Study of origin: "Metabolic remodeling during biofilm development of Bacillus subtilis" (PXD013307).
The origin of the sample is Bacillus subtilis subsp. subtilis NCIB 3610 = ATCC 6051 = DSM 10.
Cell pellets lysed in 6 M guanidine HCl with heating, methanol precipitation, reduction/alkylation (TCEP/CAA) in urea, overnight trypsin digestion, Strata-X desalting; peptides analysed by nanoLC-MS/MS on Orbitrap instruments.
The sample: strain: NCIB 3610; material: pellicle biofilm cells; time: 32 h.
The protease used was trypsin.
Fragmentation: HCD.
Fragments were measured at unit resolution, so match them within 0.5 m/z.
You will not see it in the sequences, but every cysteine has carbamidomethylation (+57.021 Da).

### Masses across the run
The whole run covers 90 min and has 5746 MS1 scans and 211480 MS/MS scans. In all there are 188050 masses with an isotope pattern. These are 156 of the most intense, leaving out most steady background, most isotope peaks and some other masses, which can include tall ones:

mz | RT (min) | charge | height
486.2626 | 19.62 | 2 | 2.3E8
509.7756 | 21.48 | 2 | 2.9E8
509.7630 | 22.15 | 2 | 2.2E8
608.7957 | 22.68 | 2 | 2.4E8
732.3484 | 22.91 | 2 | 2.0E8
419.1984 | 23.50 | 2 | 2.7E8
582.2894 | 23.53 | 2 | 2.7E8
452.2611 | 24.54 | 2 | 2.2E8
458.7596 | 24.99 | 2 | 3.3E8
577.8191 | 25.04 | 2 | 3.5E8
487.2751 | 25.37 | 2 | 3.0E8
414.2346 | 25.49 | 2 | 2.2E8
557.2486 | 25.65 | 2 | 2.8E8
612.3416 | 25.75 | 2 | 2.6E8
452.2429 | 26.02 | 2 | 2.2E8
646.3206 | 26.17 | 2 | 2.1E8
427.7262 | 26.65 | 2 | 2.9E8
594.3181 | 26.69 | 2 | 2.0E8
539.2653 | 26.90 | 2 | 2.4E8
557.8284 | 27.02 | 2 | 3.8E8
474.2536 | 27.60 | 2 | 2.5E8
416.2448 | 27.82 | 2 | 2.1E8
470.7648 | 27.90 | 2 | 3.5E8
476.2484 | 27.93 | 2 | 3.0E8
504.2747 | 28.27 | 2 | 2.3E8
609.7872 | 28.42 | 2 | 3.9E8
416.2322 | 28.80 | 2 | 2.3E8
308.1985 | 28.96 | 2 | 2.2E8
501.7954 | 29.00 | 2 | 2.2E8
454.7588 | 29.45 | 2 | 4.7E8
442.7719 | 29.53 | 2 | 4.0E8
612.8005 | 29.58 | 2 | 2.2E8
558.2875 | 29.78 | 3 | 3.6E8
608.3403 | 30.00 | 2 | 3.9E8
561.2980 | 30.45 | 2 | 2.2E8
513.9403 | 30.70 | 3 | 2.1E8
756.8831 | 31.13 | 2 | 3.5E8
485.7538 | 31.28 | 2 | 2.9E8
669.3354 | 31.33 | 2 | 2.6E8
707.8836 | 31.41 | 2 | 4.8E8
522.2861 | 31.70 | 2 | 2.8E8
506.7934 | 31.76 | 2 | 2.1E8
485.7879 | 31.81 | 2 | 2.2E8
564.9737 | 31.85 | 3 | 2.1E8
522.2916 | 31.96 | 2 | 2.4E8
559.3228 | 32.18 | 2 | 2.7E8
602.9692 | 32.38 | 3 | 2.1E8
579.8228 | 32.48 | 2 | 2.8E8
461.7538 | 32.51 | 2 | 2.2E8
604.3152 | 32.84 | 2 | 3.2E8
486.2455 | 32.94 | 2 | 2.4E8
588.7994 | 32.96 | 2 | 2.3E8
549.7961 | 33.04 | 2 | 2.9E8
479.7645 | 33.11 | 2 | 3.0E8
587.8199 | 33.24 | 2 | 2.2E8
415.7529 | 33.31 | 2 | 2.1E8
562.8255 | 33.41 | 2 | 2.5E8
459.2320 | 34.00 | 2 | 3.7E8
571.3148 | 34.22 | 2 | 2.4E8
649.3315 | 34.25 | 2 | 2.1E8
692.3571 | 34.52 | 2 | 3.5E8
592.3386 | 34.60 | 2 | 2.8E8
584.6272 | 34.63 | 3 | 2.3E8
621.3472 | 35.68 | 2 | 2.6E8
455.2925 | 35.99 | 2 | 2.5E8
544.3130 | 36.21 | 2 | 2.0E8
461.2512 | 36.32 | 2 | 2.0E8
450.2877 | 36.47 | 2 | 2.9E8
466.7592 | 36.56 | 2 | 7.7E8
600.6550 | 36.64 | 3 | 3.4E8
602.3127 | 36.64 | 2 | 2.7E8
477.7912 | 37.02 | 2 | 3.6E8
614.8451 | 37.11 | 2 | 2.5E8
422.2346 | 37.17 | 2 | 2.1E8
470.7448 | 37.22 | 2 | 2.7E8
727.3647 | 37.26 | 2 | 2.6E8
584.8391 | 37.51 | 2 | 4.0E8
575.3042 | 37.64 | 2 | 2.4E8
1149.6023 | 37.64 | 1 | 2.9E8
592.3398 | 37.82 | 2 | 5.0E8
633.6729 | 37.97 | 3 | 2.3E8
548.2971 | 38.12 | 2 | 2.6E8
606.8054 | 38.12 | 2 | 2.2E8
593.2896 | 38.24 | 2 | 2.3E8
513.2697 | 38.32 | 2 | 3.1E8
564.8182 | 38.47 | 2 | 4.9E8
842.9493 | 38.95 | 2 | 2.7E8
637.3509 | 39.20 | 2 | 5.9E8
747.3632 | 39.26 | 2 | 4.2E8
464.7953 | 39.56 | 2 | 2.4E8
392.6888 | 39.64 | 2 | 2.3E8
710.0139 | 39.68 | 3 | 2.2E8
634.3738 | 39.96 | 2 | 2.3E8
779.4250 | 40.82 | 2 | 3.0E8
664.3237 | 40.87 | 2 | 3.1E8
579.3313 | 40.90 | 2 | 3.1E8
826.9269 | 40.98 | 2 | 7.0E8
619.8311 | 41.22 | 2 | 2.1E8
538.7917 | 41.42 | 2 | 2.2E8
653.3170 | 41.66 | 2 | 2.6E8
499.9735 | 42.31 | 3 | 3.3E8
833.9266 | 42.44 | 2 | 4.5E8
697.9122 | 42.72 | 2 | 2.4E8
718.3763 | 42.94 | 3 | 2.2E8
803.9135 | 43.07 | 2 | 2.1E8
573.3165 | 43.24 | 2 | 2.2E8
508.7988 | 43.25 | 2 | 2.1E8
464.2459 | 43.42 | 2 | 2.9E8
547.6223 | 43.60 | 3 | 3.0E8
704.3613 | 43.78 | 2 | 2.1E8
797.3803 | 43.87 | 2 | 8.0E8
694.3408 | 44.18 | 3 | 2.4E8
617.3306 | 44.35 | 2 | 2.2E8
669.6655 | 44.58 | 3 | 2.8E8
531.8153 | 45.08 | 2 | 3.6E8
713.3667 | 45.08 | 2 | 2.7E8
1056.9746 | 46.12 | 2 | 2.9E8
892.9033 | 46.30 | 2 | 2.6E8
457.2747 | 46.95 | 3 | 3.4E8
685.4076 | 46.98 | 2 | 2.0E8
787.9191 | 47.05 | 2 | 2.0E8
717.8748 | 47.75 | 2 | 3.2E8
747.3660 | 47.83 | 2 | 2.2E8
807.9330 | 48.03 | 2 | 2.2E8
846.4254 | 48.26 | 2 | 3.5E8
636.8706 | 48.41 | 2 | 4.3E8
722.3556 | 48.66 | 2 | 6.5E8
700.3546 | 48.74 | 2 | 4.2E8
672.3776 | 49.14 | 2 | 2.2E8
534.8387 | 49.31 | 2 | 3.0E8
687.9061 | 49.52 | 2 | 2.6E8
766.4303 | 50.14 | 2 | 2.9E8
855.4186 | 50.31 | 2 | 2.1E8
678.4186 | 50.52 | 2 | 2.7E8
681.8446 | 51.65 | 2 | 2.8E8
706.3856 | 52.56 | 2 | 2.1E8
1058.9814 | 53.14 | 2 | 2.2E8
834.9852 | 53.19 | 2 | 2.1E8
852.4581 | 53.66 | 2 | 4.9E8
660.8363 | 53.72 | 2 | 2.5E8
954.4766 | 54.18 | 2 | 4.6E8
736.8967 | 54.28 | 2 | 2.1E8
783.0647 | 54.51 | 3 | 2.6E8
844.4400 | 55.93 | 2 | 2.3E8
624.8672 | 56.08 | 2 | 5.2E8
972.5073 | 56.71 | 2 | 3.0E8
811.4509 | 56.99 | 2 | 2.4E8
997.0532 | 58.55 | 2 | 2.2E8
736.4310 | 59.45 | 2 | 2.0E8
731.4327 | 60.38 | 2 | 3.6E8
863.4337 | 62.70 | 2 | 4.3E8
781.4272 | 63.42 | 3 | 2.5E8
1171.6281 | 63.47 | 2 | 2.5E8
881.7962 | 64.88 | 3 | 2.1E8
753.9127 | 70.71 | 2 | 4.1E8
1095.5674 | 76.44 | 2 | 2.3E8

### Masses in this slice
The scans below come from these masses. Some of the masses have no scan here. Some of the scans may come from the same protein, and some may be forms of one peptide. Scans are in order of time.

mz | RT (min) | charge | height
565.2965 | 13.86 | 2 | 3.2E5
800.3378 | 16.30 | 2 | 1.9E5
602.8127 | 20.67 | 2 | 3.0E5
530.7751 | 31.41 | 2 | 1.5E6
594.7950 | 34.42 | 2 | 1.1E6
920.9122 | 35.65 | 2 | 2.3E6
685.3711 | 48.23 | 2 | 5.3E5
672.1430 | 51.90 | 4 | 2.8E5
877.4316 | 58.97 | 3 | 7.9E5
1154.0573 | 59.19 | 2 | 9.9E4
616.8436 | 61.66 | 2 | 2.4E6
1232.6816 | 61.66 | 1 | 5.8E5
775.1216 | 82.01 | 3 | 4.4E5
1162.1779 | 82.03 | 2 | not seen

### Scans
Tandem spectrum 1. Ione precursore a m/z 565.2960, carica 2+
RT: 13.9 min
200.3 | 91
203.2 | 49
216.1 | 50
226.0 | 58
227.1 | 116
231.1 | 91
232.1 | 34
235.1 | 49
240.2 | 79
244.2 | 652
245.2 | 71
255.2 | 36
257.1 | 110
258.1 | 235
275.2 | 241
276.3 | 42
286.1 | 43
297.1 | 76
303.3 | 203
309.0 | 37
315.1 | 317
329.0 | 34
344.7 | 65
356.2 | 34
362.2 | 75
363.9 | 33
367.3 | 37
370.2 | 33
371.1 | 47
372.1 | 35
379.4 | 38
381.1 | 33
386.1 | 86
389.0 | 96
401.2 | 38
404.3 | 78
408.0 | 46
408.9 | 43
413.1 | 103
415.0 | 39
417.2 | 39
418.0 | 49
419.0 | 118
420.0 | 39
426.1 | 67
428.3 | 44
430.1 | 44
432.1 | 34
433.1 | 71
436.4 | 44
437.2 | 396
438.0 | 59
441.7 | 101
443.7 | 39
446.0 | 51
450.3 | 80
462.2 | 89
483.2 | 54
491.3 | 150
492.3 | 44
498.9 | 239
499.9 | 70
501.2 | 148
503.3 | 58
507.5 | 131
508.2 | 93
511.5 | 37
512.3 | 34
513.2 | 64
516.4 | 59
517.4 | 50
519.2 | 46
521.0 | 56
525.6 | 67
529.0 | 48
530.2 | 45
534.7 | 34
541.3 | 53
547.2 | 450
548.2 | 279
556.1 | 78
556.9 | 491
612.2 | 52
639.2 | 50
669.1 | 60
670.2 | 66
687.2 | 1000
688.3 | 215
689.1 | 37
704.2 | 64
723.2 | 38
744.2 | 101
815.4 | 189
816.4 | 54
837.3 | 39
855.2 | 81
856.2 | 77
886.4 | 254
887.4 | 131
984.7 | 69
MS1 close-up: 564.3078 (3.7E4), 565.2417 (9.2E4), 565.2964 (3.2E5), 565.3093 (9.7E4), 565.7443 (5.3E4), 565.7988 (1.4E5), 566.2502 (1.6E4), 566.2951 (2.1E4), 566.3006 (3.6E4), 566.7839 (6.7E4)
Candidate: DQAKPVSEQK, 99%
Peak labels:
687.2 y6
244.2 b2
315.1 b3
886.4 y8
275.2 y2
498.9 y9-18(2+)
258.1 y2-17
688.3 y6 13C
815.4 y7
491.3 y4
887.4 y8 13C
227.1 b2-17
257.1 y2-18
386.1 y3-18
855.2 b8
404.3 y3
297.1 b3-18
226.0 b2-18
816.4 y7 13C
639.2 b6
216.1 a2
492.3 y4 13C
837.3 b8-18

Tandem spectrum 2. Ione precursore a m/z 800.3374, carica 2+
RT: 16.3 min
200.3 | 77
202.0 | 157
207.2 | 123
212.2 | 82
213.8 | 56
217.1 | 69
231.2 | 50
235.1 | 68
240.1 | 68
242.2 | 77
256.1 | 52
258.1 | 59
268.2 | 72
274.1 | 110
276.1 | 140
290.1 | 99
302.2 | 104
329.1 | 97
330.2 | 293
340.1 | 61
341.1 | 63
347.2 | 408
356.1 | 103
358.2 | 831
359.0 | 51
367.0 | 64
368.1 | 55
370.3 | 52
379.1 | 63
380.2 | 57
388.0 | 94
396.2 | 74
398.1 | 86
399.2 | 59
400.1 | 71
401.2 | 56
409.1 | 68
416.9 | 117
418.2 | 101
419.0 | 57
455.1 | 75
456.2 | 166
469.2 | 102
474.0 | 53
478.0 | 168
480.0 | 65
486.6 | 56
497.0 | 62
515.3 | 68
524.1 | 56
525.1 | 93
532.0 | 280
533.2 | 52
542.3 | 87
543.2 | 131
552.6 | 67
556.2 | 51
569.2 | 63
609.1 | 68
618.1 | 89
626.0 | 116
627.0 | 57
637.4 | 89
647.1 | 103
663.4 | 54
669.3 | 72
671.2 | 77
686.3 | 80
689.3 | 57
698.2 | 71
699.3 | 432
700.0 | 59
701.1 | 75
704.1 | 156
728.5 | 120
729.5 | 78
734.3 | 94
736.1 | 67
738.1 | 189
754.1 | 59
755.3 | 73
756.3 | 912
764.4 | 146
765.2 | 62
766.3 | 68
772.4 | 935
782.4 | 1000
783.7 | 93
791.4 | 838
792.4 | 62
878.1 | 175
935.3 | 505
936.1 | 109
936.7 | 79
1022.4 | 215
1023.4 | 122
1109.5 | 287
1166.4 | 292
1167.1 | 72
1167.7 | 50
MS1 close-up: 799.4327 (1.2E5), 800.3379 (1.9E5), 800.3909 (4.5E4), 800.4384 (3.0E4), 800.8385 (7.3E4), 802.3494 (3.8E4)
Candidate: QAFSGSSGSSGDNQDR, 98%
Peak labels:
935.3 y9
347.2 b3
330.2 b3-17
1166.4 y12
1109.5 y11
532.0 y4
1022.4 y10
878.1 y8 or b10-18
704.1 y6
1023.4 y10 13C
647.1 y5 or b7-18
290.1 y2
329.1 b3-18
637.4 a7
686.3 y6-18
400.1 y3-18
474.0 b5-17

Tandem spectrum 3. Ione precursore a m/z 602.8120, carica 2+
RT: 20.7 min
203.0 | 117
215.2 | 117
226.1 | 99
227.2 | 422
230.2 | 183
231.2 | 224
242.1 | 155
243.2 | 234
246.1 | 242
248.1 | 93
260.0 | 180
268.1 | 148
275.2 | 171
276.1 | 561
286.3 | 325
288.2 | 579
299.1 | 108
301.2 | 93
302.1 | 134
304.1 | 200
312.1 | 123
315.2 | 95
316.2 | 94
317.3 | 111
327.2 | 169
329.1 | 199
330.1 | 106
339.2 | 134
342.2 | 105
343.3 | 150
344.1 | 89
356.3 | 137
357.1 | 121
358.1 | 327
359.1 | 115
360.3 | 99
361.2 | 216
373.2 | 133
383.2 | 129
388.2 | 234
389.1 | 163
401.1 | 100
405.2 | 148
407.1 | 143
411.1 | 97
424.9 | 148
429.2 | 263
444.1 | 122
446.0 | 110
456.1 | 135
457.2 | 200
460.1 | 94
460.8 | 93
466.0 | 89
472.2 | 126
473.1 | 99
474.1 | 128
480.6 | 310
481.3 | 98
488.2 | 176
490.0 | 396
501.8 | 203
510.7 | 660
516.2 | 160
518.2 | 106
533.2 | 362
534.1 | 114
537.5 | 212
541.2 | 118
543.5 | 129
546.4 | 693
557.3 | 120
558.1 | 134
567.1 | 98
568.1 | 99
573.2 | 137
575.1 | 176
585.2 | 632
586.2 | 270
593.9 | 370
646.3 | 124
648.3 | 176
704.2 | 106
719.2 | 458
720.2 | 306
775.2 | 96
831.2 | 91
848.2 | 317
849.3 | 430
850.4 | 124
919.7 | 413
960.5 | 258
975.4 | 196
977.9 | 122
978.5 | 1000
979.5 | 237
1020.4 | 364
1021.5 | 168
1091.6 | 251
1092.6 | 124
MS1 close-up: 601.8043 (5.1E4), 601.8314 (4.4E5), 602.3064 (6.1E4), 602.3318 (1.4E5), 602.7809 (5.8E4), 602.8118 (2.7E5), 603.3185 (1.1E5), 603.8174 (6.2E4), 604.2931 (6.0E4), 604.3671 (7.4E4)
Candidate: IAWCTSPTLR, 30%
Peak labels:
546.4 y9(2+)
510.7 y8(2+)
288.2 y2
719.2 b6
593.9 p-18(2+)
1020.4 y8
1091.6 y9
1021.5 y8 13C
343.3 a3
573.2 y5
1092.6 y9 13C

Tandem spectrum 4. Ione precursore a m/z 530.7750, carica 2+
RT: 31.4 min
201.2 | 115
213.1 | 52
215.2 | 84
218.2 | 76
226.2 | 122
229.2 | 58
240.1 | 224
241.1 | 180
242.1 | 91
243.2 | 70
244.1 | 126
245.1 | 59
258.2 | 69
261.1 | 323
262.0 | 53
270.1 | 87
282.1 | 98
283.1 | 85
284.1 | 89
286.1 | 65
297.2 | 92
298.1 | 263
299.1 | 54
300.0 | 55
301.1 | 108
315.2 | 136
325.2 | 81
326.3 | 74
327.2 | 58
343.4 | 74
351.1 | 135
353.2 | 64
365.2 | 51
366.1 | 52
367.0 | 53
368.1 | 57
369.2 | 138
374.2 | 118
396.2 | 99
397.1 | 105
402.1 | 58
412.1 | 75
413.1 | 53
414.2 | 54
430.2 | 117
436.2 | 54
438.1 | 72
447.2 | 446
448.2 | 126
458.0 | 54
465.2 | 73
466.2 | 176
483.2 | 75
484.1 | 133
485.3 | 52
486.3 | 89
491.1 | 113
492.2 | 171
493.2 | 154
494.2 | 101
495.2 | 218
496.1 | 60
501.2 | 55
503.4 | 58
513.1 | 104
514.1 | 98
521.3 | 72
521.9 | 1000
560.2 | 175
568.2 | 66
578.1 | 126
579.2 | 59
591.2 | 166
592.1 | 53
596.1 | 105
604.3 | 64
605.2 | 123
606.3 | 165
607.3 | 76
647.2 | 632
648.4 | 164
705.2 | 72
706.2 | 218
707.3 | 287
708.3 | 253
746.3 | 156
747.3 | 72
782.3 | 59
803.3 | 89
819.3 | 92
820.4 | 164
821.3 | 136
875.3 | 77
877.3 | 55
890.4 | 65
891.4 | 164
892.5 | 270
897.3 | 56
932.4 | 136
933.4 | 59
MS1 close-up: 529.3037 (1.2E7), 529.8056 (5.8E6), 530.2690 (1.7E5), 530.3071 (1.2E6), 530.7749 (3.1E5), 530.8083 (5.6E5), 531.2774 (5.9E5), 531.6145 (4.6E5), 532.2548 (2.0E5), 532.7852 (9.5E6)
Candidate: QGEVSIWNK, 98%
Peak labels:
521.9 p-18(2+)
647.2 y5
447.2 y3
261.1 y2
298.1 b3-17
560.2 y4
648.4 y5 13C
746.3 y6
932.4 y8
315.2 b3 or y5-18(2+)
484.1 b5-17
448.2 y3 13C
430.2 y3-17
596.1 b6-18
397.1 b4-17
396.2 b4-18
483.2 b5-18
747.3 y6 13C
438.1 y7(2+)
782.3 b7-18
933.4 y8 13C
897.3 b8-17
501.2 b5
414.2 b4
485.3 b5-17 13C

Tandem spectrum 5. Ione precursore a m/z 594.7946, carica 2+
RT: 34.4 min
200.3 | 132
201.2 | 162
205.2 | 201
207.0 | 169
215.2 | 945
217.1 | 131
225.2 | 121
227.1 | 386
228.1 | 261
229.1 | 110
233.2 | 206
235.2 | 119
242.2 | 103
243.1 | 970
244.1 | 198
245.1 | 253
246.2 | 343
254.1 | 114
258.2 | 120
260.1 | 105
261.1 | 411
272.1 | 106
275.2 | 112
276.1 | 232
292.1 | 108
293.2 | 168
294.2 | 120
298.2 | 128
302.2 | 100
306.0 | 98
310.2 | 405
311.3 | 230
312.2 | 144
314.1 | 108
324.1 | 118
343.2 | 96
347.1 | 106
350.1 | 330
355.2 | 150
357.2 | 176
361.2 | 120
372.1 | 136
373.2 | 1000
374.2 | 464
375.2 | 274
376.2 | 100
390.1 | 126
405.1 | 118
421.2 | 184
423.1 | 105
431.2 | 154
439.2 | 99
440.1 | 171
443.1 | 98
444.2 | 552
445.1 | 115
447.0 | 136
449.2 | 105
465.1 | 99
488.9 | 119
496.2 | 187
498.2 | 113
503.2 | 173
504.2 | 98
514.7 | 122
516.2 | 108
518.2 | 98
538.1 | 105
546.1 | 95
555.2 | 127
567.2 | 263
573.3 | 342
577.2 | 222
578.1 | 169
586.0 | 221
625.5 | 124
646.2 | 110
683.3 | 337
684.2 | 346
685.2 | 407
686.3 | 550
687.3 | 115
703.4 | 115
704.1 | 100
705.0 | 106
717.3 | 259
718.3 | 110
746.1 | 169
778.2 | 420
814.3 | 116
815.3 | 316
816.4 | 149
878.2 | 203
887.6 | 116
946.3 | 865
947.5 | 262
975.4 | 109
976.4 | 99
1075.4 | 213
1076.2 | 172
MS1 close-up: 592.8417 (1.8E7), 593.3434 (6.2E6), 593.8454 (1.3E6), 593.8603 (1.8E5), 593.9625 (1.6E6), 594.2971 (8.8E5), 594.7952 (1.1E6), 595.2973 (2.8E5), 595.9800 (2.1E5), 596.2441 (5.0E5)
Candidate: IEMEIEAPEK, 99%
Peak labels:
373.2 y3
243.1 b2
215.2 a2
946.3 y8
444.2 y4
686.3 y6
573.3 y5
815.3 y7
947.5 y8 13C
276.1 y2
586.0 p-18(2+)
1075.4 y9
503.2 b4
1076.2 y9 13C
555.2 y5-18
225.2 b2-18
445.1 y4 13C
687.3 y6 13C

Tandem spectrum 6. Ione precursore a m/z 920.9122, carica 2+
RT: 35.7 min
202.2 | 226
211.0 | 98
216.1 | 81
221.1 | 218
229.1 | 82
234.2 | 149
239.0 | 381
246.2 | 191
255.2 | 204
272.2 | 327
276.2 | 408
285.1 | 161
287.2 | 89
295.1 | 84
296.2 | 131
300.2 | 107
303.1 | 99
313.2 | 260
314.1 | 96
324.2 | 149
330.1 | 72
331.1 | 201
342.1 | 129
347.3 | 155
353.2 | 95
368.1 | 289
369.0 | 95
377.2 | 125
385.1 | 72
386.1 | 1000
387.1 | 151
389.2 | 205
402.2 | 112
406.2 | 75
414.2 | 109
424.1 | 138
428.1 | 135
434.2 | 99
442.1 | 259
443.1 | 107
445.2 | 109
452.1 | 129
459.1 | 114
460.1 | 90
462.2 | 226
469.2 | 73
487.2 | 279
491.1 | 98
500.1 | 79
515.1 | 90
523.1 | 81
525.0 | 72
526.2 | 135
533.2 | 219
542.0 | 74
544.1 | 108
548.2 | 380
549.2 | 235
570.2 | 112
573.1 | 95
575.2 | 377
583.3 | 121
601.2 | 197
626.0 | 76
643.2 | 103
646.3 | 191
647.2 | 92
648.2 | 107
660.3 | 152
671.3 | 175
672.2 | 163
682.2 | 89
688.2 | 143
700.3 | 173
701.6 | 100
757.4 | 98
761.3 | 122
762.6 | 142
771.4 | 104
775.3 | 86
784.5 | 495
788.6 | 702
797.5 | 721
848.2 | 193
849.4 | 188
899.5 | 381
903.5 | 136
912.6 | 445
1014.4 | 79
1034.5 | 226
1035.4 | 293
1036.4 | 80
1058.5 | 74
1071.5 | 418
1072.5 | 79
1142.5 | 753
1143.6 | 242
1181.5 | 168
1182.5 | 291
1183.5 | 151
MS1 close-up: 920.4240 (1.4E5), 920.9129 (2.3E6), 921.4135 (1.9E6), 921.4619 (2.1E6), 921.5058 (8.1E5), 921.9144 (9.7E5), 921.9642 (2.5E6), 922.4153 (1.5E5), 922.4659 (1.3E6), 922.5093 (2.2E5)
Candidate: NSENNTFDASNVGNMVK, 99%
Peak labels:
548.2 y5
313.2 b3-18
202.2 b2
1034.5 y10
331.1 b3
848.2 y8
246.2 y2
1181.5 y11
660.3 b6
428.1 b4-17
377.2 y3
761.3 y7
445.2 b4
643.2 b6-17
303.1 a3
491.1 y4
229.1 y2-17
542.0 b5-17

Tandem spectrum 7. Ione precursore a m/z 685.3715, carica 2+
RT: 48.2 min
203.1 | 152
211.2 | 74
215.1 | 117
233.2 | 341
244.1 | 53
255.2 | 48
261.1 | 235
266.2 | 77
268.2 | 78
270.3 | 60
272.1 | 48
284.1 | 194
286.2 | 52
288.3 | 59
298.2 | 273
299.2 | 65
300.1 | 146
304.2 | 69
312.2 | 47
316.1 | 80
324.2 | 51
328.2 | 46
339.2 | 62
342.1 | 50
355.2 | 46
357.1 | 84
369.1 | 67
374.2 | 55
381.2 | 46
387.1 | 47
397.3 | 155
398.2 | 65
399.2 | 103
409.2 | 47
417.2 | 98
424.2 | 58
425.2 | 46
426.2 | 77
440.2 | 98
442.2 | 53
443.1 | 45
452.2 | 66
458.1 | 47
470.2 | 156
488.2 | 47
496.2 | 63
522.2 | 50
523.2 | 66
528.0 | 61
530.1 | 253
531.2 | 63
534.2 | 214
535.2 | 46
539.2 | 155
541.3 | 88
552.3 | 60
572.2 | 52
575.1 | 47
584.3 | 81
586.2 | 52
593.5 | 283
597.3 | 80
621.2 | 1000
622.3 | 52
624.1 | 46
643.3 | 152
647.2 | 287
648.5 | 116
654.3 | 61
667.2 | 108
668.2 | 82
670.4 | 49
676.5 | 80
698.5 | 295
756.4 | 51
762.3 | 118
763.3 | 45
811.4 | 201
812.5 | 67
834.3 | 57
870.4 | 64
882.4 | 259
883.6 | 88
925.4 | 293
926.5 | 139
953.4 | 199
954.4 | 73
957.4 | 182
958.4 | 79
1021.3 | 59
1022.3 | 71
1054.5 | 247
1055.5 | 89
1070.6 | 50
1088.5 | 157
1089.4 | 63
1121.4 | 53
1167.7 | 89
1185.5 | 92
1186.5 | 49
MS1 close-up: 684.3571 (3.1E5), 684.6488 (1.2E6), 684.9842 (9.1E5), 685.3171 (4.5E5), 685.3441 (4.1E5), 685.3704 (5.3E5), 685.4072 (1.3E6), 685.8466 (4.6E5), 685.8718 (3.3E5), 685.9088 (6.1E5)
Candidate: no confident match

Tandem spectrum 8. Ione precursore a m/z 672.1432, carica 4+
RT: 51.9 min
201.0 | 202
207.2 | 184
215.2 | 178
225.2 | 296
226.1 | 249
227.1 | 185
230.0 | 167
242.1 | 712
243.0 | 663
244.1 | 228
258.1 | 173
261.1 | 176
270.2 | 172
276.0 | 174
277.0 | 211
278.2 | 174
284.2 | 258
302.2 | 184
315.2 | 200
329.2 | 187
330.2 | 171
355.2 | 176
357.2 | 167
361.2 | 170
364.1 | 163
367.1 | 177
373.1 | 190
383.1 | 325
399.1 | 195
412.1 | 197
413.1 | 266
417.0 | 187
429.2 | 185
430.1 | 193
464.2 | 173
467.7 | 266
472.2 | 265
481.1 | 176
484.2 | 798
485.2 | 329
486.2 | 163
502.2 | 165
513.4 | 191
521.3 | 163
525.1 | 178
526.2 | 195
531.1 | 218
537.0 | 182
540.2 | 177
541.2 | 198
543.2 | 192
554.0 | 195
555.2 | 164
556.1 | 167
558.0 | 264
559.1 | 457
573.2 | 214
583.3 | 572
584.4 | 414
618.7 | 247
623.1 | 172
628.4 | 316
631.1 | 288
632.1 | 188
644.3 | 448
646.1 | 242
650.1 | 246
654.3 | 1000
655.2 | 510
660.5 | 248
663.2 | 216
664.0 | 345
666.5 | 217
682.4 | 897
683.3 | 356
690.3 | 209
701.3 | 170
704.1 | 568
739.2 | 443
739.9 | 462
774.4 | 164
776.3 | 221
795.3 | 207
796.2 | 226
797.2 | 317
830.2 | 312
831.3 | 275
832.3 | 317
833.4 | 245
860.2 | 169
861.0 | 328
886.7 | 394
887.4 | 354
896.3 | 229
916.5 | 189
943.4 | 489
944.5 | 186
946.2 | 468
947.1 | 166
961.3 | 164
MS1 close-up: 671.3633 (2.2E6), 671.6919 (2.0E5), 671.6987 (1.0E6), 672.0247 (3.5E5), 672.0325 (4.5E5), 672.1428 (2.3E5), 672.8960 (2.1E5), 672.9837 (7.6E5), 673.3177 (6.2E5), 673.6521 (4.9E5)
Candidate: IITHPHVHLGMAVALENGLVVPVIR, 99%
Peak labels:
654.3 b12(2+)
682.4 y6
484.2 y4
583.3 y5
704.1 b13(2+)
946.2 b18(2+)
739.2 b14(2+)
683.3 y6 13C
485.2 y4 13C

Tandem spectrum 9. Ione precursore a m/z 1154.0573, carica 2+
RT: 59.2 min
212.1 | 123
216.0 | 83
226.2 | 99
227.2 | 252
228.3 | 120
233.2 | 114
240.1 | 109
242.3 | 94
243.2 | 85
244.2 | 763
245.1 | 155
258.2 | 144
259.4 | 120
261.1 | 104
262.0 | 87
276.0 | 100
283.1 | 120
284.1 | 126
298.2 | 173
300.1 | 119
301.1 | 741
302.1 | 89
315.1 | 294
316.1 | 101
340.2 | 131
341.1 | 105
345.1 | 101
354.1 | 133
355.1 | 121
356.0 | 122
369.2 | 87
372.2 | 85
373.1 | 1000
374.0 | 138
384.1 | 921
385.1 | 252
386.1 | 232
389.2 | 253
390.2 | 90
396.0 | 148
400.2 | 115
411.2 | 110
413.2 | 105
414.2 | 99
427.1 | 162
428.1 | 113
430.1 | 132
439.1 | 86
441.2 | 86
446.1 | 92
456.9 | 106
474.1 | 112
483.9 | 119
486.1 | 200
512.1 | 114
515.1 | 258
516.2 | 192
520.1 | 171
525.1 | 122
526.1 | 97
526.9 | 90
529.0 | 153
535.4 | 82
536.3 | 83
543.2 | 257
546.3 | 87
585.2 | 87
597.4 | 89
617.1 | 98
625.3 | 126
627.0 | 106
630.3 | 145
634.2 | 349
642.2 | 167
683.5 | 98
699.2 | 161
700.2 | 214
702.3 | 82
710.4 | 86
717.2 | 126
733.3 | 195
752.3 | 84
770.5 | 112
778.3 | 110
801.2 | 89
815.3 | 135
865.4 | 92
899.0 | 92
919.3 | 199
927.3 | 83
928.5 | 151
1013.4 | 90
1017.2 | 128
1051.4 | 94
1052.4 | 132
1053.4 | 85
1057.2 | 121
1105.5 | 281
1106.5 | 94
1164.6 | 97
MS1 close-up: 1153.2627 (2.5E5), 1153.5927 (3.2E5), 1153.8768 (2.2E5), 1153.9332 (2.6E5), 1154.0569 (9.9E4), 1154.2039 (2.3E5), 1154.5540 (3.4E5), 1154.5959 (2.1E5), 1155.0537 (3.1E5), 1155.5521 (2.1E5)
Candidate: no peptide assigned

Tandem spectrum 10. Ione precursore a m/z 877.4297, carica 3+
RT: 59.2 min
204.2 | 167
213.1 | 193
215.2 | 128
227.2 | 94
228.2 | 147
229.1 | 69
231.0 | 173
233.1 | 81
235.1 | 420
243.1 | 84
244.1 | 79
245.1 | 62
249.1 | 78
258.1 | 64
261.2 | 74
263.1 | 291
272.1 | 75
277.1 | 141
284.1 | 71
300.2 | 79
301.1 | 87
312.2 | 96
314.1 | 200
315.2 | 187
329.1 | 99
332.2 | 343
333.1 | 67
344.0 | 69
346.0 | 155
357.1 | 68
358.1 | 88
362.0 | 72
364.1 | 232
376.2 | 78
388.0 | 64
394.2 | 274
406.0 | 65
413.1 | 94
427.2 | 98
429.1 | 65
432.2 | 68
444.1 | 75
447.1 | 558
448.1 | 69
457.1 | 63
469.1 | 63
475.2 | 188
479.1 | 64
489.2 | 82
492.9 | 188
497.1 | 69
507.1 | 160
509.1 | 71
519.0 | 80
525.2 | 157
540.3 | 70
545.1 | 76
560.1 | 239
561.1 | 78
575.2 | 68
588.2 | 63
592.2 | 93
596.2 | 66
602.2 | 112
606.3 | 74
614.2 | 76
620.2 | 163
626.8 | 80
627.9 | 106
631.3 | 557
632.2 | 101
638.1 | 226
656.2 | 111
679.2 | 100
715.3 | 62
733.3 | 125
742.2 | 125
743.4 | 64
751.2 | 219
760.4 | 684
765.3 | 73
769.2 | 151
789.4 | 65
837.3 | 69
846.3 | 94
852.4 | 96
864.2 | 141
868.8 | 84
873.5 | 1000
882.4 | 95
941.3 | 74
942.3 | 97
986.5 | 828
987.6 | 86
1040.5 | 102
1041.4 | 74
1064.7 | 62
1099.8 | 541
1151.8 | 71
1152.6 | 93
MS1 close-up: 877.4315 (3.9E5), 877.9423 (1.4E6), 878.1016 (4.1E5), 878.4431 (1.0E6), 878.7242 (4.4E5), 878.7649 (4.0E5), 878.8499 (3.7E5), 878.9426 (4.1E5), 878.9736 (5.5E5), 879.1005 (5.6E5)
Candidate: unidentified

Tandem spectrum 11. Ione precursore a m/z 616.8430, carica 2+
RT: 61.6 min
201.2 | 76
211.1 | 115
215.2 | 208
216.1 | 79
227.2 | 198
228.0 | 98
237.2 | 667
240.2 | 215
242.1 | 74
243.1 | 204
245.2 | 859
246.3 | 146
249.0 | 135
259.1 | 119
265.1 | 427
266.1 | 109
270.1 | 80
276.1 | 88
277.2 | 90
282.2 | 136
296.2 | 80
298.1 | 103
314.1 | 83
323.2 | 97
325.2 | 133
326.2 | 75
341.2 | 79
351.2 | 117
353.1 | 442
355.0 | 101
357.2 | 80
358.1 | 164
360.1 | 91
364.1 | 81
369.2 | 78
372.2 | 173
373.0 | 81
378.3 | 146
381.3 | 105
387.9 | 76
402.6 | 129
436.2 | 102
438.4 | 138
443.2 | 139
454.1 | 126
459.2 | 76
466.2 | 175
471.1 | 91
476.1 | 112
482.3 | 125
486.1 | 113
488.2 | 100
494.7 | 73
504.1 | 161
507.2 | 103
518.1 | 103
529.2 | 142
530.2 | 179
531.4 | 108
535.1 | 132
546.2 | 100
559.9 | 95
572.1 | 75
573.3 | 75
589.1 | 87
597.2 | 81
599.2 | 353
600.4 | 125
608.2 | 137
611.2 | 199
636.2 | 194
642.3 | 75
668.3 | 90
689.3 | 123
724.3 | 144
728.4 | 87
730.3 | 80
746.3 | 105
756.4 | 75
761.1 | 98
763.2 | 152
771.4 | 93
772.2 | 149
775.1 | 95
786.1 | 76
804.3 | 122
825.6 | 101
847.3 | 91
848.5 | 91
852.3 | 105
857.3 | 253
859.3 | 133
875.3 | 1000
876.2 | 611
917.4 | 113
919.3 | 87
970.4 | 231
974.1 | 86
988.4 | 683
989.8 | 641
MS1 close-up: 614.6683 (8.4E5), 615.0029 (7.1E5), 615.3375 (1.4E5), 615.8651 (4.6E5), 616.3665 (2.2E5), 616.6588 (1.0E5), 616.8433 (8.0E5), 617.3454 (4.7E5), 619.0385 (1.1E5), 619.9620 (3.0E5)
Candidate: TYLEEPAALIL, 99%
Peak labels:
875.3 b8
245.2 y2
988.4 b9
237.2 a2
876.2 b8 13C
265.1 b2
857.3 b8-18
970.4 b9-18
636.2 b5
358.1 y3
378.3 b3
804.3 b7
507.2 b4
360.1 b3-18
597.2 y6
341.2 y3-17

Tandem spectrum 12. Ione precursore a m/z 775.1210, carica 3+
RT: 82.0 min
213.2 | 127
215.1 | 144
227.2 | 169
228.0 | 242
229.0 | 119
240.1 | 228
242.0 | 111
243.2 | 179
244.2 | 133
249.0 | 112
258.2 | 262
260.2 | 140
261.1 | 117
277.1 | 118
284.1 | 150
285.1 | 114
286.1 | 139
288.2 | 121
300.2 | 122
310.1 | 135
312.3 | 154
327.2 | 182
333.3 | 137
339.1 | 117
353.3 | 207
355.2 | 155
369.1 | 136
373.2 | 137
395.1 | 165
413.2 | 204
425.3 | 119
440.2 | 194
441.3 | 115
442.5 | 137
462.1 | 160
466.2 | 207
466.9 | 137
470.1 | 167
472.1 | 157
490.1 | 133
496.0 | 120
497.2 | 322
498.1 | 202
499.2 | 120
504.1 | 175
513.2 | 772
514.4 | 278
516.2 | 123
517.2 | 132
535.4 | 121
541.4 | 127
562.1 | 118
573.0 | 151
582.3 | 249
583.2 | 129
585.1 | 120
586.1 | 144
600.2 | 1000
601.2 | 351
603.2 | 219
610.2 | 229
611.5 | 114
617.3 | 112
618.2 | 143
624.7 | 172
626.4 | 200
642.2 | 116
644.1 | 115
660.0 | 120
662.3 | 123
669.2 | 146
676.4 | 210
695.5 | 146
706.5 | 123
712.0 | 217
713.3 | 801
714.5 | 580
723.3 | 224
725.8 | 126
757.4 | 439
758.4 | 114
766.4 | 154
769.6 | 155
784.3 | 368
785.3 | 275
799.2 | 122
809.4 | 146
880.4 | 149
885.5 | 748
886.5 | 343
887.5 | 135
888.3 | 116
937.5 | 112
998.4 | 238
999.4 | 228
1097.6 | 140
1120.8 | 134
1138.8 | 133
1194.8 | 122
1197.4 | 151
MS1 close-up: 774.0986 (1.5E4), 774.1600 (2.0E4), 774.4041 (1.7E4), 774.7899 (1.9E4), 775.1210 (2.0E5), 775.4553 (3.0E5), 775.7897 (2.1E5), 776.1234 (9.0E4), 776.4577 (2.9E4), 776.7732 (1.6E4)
Candidate: GISPAALIIGSTMLITALSPQIR, 99%
Peak labels:
600.2 y5
713.3 y6
513.2 y4
885.5 y8
784.3 y7
601.2 y5 13C
886.5 y8 13C
497.2 b6
514.4 y4 13C
998.4 y9
610.2 b7
723.3 b8
355.2 b4
541.4 b12(2+)
288.2 y2

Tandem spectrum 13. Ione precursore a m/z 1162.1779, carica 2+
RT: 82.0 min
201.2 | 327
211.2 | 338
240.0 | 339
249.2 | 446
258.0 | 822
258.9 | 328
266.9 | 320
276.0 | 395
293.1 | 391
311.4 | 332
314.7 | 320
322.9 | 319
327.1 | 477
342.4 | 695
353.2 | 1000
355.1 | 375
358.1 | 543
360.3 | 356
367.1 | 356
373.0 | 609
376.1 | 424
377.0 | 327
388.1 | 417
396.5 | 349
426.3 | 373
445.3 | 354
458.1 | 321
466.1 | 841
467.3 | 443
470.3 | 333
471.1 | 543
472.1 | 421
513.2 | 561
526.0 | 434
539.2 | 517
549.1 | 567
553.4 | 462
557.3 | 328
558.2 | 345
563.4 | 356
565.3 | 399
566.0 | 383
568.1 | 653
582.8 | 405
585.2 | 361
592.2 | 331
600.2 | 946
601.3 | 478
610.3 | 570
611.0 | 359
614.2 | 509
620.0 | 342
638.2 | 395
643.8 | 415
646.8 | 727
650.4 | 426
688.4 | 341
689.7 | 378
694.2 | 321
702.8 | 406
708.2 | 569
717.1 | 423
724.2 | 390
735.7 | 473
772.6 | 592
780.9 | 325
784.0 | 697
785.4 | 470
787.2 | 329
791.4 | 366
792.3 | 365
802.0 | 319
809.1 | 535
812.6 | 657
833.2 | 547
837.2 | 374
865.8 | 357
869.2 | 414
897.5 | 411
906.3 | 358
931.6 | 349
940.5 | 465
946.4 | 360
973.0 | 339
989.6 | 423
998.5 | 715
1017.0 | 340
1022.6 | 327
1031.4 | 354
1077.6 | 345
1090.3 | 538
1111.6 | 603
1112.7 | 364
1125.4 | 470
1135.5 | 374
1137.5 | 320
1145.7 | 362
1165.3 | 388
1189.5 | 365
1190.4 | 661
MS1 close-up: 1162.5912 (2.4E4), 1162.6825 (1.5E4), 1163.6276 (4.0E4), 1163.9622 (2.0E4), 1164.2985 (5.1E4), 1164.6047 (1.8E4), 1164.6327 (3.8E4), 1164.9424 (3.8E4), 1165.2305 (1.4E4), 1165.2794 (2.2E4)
Same neutral mass as scan 12, in a different charge state and at about the same time. The peaks in common include scan 12's b4, b7, y4, y5 and y9.
Candidate: GISPAALIIGSTMLITALSPQIR, 90%
Peak labels:
600.2 y5
258.0 b3
998.5 y9
1111.6 y10
610.3 b7
513.2 y4
601.3 y5 13C
355.1 b4
1112.7 y10 13C
240.0 b3-18

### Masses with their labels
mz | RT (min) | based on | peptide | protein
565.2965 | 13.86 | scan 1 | DQAKPVSEQK | acoC
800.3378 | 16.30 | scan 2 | QAFSGSSGSSGDNQDR | yhcM
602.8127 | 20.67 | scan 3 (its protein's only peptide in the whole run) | IAWCTSPTLR (only a guess) | Uncharacterized protein (A0AAP1H9Q1), if the peptide is right (rests on one peptide)
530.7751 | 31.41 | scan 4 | QGEVSIWNK | acoC
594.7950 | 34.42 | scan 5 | IEMEIEAPEK | acoC
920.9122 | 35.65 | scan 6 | NSENNTFDASNVGNMVK | yhcM
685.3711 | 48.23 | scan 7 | not assigned | -
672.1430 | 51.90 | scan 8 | IITHPHVHLGMAVALENGLVVPVIR | acoC
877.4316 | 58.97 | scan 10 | not assigned | -
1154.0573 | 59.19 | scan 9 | not assigned | -
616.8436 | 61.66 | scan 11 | TYLEEPAALIL | acoC
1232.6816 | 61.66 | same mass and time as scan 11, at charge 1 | TYLEEPAALIL | acoC
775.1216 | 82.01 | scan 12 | GISPAALIIGSTMLITALSPQIR | yhcM
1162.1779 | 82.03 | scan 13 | GISPAALIIGSTMLITALSPQIR | yhcM

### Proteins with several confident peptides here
- Scans 1, 4, 5, 8 and 11: 5 peptides of Dihydrolipoyllysine-residue acetyltransferase component of acetoin cleaving system (acoC, O31550). These scans cover residues 16-24, 44-53, 161-170, 256-280 and 388-398 of its 398 residues.
- Scans 2, 6, 12 and 13: 3 peptides of Uncharacterized protein YhcM (yhcM, P54597). These scans cover residues 8-30 and 45-77 of its 151 residues.